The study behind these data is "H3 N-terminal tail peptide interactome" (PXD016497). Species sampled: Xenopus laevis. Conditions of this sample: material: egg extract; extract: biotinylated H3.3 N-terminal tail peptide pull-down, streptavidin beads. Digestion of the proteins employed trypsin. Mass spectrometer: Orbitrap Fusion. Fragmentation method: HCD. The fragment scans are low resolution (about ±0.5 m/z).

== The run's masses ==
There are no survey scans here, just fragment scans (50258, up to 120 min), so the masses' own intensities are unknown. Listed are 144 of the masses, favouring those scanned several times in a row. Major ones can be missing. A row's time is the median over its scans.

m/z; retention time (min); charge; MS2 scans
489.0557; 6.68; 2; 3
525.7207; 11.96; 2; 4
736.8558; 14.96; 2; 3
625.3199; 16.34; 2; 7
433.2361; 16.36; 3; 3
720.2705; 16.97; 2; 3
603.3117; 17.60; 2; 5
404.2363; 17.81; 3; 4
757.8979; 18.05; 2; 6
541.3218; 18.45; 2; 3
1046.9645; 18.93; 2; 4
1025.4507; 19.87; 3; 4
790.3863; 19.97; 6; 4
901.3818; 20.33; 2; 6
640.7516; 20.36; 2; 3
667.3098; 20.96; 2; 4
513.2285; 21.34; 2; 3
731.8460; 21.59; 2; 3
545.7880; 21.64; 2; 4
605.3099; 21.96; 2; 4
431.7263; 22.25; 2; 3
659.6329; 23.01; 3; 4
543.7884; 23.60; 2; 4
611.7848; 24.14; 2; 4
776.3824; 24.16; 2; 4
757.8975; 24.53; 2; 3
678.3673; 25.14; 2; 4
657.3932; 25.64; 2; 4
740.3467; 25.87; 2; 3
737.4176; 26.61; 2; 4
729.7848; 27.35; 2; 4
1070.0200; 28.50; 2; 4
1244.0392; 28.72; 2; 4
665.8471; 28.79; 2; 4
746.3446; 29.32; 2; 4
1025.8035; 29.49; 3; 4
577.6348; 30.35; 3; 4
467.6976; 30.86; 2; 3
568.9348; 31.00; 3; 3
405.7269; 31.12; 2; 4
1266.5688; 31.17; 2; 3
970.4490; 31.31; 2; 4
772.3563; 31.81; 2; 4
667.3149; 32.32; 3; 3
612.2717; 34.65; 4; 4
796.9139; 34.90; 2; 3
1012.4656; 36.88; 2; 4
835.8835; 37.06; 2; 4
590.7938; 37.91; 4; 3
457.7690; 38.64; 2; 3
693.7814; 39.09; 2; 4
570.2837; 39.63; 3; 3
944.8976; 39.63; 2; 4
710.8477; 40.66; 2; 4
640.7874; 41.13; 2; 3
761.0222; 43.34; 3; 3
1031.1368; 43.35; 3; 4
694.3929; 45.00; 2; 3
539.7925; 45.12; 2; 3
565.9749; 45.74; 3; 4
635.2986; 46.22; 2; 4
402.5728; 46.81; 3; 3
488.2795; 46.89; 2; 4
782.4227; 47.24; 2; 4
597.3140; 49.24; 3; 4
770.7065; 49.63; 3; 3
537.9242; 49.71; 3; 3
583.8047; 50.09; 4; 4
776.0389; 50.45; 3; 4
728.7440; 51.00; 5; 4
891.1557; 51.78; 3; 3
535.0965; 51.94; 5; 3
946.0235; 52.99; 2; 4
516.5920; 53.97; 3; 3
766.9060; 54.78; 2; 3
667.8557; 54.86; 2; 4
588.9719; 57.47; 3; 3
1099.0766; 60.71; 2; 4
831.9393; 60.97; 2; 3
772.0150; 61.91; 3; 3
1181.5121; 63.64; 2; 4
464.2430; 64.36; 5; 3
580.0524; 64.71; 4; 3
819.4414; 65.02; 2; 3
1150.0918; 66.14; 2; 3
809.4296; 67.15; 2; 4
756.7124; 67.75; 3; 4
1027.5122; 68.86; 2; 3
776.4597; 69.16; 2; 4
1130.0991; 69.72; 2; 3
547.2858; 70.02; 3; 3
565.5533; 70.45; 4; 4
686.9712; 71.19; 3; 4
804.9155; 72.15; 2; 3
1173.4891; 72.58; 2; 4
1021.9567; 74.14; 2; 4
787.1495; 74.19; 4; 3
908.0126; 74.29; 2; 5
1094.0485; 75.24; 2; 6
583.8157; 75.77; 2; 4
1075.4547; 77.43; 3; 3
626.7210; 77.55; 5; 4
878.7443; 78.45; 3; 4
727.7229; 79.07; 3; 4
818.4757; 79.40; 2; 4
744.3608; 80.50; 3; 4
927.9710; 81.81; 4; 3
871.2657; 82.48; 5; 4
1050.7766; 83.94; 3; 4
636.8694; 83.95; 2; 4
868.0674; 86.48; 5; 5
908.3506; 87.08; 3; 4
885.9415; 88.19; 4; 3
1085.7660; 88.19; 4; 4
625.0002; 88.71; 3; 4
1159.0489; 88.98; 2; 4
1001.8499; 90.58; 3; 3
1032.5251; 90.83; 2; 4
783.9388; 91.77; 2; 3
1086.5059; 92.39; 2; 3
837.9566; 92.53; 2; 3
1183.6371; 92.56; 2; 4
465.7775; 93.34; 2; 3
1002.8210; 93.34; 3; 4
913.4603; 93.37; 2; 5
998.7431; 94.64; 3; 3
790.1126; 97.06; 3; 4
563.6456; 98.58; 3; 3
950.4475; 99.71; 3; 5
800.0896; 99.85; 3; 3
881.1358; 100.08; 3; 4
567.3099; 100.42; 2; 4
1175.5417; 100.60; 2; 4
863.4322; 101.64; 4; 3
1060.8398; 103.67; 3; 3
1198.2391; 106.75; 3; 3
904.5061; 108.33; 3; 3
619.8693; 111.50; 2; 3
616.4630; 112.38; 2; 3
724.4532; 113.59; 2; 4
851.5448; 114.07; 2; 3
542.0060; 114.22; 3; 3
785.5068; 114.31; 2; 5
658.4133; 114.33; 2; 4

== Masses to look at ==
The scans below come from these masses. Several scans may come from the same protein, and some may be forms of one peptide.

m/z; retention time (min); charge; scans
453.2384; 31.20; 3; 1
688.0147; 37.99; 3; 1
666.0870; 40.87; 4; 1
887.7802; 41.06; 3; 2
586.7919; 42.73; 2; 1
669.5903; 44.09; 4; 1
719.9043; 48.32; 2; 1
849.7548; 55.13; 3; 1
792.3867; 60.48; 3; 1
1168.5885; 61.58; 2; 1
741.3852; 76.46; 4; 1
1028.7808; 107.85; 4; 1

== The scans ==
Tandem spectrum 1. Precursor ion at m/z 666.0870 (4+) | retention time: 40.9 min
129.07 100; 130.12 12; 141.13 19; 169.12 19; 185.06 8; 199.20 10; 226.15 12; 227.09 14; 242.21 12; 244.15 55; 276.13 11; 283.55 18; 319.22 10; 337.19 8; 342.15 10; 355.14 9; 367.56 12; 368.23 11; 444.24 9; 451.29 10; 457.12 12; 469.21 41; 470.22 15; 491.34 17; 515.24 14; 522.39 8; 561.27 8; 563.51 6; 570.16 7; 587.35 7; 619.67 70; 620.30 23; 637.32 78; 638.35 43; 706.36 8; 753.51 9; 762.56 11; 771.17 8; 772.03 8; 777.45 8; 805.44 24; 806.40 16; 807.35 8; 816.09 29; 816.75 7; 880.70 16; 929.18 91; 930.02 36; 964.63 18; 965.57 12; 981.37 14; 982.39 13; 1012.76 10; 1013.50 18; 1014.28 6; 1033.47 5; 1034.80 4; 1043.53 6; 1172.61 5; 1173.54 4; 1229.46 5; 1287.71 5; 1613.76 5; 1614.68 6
Top candidate: KATPAPAPAPEDDLDESEKALAAEPK [55%] or KAAPTPAPAPEDDLDESEKALAAEPK [35%]
Identified fragments (top candidate): y1-18 129.07; y2-18 226.15; y2-17 227.09; y2 244.15; b6^2 283.55; b7^2 319.22; y3-18 355.14; b8^2 367.56; y4 444.24; b5-18 451.29; b5 469.21; b5 isotope 470.22; y5 515.24; y10^2 522.39; y17^3 619.67; b7-17 620.30; b7 637.32; b7 isotope 638.35; a8 706.36; a9 777.45; b9 805.44; b9 isotope 806.40; y15^2 816.09; y16^2 880.70; y17^2 929.18; y18^2 964.63; y19^2 1012.76; y10 1043.53; y11 1172.61; y11 isotope 1173.54; y12 1287.71; y15-17 1613.76

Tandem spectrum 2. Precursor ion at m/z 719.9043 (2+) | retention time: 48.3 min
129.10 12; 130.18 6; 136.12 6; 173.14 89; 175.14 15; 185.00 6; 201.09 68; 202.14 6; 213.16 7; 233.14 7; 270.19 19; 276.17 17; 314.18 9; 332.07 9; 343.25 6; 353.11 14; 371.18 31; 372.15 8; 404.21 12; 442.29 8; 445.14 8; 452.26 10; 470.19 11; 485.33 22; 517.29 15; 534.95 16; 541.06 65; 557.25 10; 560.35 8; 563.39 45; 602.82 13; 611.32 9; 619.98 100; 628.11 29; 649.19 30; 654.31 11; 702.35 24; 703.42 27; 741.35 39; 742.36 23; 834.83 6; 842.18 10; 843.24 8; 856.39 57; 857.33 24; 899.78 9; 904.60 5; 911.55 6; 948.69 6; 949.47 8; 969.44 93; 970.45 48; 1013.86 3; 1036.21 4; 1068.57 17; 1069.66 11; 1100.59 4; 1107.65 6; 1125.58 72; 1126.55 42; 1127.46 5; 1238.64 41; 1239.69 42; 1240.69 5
Top candidate: TVLGVLDSHLQTR [99%]
Identified fragments: a2 173.14; y1 175.14; b2 201.09; y2 276.17; b3 314.18; a4 343.25; b4-18 353.11; b4 371.18; b4 isotope 372.15; y3 404.21; a5 442.29; b5-18 452.26; b5 470.19; y8^2 485.33; y4 517.29; y9^2 534.95; y10^2 563.39; y11^2 619.98; y5 654.31; y6 741.35; y6 isotope 742.36; y7 856.39; y7 isotope 857.33; b9-18 904.60; y8 969.44; y8 isotope 970.45; y9 1068.57; y9 isotope 1069.66; y10-18 1107.65; y10 1125.58; y10 isotope 1126.55; y11 1238.64

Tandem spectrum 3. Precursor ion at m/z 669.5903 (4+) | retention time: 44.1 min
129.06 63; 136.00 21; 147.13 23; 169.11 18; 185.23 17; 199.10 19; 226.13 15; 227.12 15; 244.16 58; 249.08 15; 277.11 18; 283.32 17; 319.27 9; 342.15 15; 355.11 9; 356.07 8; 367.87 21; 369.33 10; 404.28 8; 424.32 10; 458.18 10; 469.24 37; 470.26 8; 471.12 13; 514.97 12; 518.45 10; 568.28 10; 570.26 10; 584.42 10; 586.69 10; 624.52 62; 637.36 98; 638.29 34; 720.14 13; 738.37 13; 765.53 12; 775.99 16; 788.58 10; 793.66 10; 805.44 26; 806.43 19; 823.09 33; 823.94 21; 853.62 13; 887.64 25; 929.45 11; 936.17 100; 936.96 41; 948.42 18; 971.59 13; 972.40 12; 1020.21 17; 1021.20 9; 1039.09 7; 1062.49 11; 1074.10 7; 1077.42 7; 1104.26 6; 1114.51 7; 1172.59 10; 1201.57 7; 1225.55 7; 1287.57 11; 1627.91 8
Top candidate: KATPAPAPAPEDELDESEKALAAEPK [99%]
Identified fragments: y1-18 129.06; y1 147.13; y2-18 226.13; y2 244.16; b7^2 319.27; y3-18 355.11; b8^2 367.87; b5 469.24; b5 isotope 470.26; y17^3 624.52; b7 637.36; y14^2 765.53; b9 805.44; y15^2 823.09; y16^2 887.64; y17^2 936.17; y18^2 971.59; y19^2 1020.21; y21^2 1104.26; y11 1172.59; y12 1287.57

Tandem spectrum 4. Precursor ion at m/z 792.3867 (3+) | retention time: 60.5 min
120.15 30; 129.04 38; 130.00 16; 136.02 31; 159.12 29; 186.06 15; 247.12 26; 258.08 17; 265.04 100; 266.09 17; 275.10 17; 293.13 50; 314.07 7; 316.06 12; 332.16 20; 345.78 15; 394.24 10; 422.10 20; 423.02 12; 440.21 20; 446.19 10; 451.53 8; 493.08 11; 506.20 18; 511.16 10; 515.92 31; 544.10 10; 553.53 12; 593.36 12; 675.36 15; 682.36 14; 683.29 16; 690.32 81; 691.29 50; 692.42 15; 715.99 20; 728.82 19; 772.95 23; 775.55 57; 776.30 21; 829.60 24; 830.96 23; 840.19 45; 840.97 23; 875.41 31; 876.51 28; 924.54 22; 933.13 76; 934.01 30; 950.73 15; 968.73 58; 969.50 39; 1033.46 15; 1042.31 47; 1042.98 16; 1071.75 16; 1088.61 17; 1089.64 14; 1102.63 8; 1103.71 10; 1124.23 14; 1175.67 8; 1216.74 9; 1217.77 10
Top candidate: EYFAWEGEFKNVGKPFNQGK [99%]
Identified fragments: imm(F) 120.15; y1-18 129.04; imm(Y) 136.02; imm(W) 159.12; y2-18 186.06; a2 265.04; b2-18 275.10; b2 293.13; y3-18 314.07; y3 332.16; y6^2 345.78; b3-18 422.10; b3 440.21; y4 446.19; b4-18 493.08; b4 511.16; y5 593.36; y12^2 or b17^3 682.36; y6 690.32; y14^2 775.55; y15^2 840.19; y8 875.41; y16^2 933.13; y17^2 968.73; y18^2 1042.31; y10 1088.61; y10 isotope 1089.64; y11 1216.74

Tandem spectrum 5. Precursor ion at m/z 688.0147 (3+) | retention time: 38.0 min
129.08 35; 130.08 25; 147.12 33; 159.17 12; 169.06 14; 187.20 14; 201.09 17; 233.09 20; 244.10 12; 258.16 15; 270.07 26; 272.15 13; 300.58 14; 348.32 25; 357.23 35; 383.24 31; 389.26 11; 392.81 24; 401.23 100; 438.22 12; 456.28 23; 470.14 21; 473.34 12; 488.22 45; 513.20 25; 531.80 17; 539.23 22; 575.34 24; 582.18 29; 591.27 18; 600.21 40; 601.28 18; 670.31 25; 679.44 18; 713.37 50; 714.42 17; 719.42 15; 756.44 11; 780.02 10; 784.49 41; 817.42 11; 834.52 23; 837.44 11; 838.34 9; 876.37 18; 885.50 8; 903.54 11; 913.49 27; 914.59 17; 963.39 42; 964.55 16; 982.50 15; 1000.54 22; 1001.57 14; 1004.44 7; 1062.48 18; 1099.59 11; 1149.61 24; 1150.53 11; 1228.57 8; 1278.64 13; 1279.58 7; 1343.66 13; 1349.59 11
Top candidate: RDAAVSLAESVEDKSDLEK [99%]
Identified fragments: a1 or y1-18 129.08; y1 147.12; y2-18 258.16; b2 272.15; b6^2 300.58; b7^2 357.23; y3 389.26; b8^2 392.81; y13^3 488.22; b5 513.20; y9^2 531.80; y10^2 575.34; y5 591.27; b6 600.21; b6 isotope 601.28; b7 713.37; b7 isotope 714.42; y6 719.42; a8 756.44; b15^2 780.02; b8 784.49; y7-17 817.42; y7 834.52; b16^2 837.44; b9 913.49; b9 isotope 914.59; y8 963.39; y8 isotope 964.55; b10-18 982.50; b10 1000.54; b10 isotope 1001.57; y9 1062.48; b11 1099.59; y10 1149.61; y10 isotope 1150.53; b12 1228.57; y11 1278.64; y11 isotope 1279.58; b13 1343.66; y12 1349.59

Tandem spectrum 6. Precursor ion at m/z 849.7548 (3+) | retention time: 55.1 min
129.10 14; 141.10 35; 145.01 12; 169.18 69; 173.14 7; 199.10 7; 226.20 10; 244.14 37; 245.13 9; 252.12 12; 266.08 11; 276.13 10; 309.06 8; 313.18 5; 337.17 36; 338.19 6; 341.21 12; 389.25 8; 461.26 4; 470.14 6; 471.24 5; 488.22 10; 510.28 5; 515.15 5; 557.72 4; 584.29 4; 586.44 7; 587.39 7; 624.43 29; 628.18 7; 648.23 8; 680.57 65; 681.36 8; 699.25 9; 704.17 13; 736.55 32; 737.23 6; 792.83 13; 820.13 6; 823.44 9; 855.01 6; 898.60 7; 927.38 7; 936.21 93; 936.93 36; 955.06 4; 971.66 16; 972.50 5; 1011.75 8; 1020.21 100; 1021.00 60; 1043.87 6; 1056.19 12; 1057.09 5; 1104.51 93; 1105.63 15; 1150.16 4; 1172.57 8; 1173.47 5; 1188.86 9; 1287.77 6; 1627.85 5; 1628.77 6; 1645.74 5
Against scan 3, the neutral mass is about 128.09 Da lighter. The peaks in common include that scan's y2, y11, y12, y17^2, y17^3, y18^2, y19^2 and y21^2. Moved by the same mass: that scan's b5 to 341.21 (b4 here).
Top candidate: ATPAPAPAPEDELDESEKALAAEPK [99%]
Identified fragments: y1-18 129.10; a2 145.01; b2 173.14; y2-18 226.20; y2 244.14; b3-18 252.12; a4 313.18; b4 341.21; y5 515.15; y17^3 624.43; y6 628.18; y18^3 648.23; y19^3 680.57; y7 699.25; y20^3 704.17; y21^3 736.55; y23^3 792.83; y17^2 936.21; y18^2 971.66; y19^2 1020.21; y21^2 1104.51; y11 1172.57; y11 isotope 1173.47; y12 1287.77; y15-17 1627.85; y15-17 isotope 1628.77

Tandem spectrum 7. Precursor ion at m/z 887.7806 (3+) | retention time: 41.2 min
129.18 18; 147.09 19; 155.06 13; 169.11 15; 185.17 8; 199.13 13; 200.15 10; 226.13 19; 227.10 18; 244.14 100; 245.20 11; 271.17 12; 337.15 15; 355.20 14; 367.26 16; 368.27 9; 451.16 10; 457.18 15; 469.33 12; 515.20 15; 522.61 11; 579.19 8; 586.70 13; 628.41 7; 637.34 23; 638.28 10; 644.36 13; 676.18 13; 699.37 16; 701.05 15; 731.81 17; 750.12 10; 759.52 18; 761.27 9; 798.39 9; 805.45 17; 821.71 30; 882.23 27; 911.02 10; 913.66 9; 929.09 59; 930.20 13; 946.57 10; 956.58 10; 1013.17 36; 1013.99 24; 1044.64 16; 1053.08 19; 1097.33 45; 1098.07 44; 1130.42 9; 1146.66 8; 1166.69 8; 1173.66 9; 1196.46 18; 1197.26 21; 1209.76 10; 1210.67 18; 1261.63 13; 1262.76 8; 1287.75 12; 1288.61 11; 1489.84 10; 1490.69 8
Top candidate: KAAPTPAPAPEDDLDESEKALAAEPK [95%]
Identified fragments: y1-18 129.18; y1 147.09; y2-18 226.13; y2 244.14; b3 271.17; y3-18 355.20; b5 469.33; y5 515.20; y6 628.41; b7 637.34; b7 isotope 638.28; y12^2 644.36; y7 699.37; y13^2 701.05; y21^3 731.81; b9 805.45; y24^3 821.71; y17^2 929.09; y9 956.58; y19^2 1013.17; y21^2 1097.33; b12 1146.66; y23^2 1196.46; b24^2 1209.76; b13 1261.63; b13 isotope 1262.76; y12 1287.75; y12 isotope 1288.61; b15 1489.84; b15 isotope 1490.69

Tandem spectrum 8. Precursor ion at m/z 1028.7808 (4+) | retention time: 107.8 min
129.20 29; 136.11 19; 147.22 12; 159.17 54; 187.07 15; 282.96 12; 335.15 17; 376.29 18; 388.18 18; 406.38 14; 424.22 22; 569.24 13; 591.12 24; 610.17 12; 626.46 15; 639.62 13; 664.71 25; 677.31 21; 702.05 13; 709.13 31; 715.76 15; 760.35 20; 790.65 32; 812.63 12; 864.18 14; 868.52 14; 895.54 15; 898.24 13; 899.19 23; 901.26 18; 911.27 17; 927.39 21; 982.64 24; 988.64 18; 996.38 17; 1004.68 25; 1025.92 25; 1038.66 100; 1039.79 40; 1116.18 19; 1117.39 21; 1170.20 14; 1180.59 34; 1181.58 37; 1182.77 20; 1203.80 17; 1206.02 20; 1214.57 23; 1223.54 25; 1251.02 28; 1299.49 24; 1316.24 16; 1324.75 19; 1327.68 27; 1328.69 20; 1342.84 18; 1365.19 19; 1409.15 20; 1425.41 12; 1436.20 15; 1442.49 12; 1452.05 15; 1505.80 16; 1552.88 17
Top candidate: LHQAQVIQWVSFSDSHIVPPASAWVFPTLGIM[Oxidation]QYNK via the M+1 peak [90%]
Identified fragments: y1-18 129.20; imm(Y) 136.11; y1 147.22; imm(W) 159.17; y3 424.22; b6 677.31; b7 790.65; b15^2 864.18; y8 982.64; b18^2 1038.66; y10 1180.59; b10 1203.80; b22^2 1214.57; y11 1327.68; y11 isotope 1328.69; b27-18^2 1505.80

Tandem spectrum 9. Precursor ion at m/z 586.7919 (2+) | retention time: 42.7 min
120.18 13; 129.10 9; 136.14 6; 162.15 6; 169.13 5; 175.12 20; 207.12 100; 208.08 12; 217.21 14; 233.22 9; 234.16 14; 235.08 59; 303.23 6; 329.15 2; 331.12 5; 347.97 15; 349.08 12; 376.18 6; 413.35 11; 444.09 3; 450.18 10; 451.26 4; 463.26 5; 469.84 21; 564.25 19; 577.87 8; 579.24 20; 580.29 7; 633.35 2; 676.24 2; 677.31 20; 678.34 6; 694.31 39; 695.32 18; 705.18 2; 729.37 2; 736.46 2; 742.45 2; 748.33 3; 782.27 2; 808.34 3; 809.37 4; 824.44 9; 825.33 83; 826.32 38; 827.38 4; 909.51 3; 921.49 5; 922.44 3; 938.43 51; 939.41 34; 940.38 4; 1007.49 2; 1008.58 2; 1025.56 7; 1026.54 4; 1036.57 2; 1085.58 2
Top candidate: SFIMDEFKR [99%]
Identified fragments: imm(F) 120.18; y1 175.12; a2 207.12; b2 235.08; y2 303.23; b3-17 331.12; y5^2 or b3 347.97; y6^2 413.35; y3 450.18; y7^2 469.84; parent-18^2 577.87; y4 579.24; y4 isotope 580.29; y5-18 676.24; y5-17 677.31; y5-17 isotope 678.34; y5 694.31; y5 isotope 695.32; b6-18 705.18; y6-17 808.34; y6 825.33; y6 isotope 826.32; y7-17 921.49; y7-17 isotope 922.44; y7 938.43; y7 isotope 939.41

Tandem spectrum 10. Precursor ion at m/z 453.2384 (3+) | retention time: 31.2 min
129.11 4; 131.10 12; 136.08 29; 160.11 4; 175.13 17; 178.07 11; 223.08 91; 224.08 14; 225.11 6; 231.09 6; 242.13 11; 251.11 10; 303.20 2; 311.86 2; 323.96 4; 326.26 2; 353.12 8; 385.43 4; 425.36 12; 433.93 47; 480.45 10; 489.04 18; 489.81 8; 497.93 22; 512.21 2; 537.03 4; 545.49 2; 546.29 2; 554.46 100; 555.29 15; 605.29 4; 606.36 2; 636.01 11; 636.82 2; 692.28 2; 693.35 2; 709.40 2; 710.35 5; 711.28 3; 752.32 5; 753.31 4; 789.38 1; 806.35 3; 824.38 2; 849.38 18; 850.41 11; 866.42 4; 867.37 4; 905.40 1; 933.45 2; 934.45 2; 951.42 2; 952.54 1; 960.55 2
Top candidate: SYLQPFRYQR [99%]
Identified fragments: imm(Y) 136.08; y1 175.13; a2 223.08; b2 251.11; y2 303.20; y4^2 311.86; y5^2 385.43; y6^2 433.93; y7^2 497.93; y8^2 554.46; y4-17 605.29; y4-17 isotope 606.36; y9^2 636.01; y6-17 849.38; y6-17 isotope 850.41; y6 866.42

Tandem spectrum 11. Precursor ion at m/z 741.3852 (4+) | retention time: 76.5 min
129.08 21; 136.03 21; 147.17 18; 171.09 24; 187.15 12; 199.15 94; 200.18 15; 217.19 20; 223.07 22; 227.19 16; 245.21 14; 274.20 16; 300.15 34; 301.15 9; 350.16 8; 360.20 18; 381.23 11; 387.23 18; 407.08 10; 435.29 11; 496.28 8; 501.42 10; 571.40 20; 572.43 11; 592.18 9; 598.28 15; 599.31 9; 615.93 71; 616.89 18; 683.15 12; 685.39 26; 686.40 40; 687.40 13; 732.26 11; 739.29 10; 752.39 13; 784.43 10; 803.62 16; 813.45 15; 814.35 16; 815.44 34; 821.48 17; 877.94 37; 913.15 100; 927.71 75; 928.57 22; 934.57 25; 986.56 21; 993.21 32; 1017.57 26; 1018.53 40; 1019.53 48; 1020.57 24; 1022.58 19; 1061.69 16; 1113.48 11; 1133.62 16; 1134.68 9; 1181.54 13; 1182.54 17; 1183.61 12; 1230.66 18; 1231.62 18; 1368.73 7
Top candidate: LIGSLEEVHMPQNGINHAGITALADSFK [90%]
Identified fragments: y1-18 129.08; y1 147.17; a2 199.15; b2 227.19; y3 381.23; y4 496.28; y12^2 615.93; y22^3 784.43; a8 813.45; y26^3 913.15; y18^2 927.71; y19^2 993.21; y10 1022.58; y20^2 1061.69; y12 1230.66; y26^2 1368.73

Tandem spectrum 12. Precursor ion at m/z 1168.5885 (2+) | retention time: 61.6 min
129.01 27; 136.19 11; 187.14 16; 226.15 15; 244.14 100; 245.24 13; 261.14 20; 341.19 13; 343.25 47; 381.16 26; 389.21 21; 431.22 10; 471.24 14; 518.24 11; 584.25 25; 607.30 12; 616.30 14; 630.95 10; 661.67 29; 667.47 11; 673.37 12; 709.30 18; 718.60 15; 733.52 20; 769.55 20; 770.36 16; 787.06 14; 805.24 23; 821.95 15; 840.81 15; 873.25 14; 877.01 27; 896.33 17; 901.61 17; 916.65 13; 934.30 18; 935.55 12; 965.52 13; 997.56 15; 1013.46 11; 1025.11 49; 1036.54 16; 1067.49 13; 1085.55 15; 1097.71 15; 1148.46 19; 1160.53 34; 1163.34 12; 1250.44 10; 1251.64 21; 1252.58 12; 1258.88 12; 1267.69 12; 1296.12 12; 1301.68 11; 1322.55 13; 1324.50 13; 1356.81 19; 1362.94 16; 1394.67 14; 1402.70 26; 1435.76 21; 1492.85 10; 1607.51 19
Top candidate: VSTPYKEETTDAICVDIQVPK [99%]
Identified fragments: y1-18 129.01; imm(Y) 136.19; b2 187.14; y2-18 226.15; y2 244.14; y3 343.25; y4 471.24; y5 584.25; b7 805.24; b16^2 877.01; y8 901.61; b8 934.30; y9-17 or b18^2 997.56; y18^2 1025.11; y10 1085.55; parent-17^2 1160.53; b11 1251.64; b11 isotope 1252.58; y12 1301.68; b12 1322.55; y13 1402.70; b13 1435.76

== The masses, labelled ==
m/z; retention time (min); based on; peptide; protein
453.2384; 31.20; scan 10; SYLQPFRYQR; LOC733268 protein (Q4V7H4)
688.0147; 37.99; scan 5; RDAAVSLAESVEDKSDLEK; rangap1.L
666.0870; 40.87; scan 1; KATPAPAPAPEDDLDESEKALAAEPK (uncertain); eef1g-b, if the peptide is right
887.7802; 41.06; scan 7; KAAPTPAPAPEDDLDESEKALAAEPK; eef1g-a
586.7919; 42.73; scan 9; SFIMDEFKR; eef1g-a (or a close relative)
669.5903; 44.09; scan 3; KATPAPAPAPEDELDESEKALAAEPK; a variant or close relative of eef1g-a
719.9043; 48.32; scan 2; TVLGVLDSHLQTR; eef1g-a
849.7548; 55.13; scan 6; ATPAPAPAPEDELDESEKALAAEPK; a variant or close relative of eef1g-a
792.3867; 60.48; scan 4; EYFAWEGEFKNVGKPFNQGK; eef1g-a
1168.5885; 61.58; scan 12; VSTPYKEETTDAICVDIQVPK; LOC733268 protein (Q4V7H4)
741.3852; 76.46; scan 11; LIGSLEEVHMPQNGINHAGITALADSFK; rangap1.L
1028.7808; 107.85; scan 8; LHQAQVIQWVSFSDSHIVPPASAWVFPTLGIM[Oxidation]QYNK via the M+1 peak; eef1g-a

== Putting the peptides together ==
- Scans 2, 3, 4, 6, 7, 8 and 9: 7 peptides of Elongation factor 1-gamma-A (eef1g-a, P26642) or of its close relatives.
- Scans 5 and 11: 2 peptides of Ran GTPase-activating protein 1 (rangap1.L, Q7ZY43). These scans cover residues 206-233 and 307-325 of its 584 residues.
- Scans 10 and 12: 2 peptides of LOC733268 protein (LOC733268, Q4V7H4). These scans cover residues 131-151 and 231-240 of its 276 residues.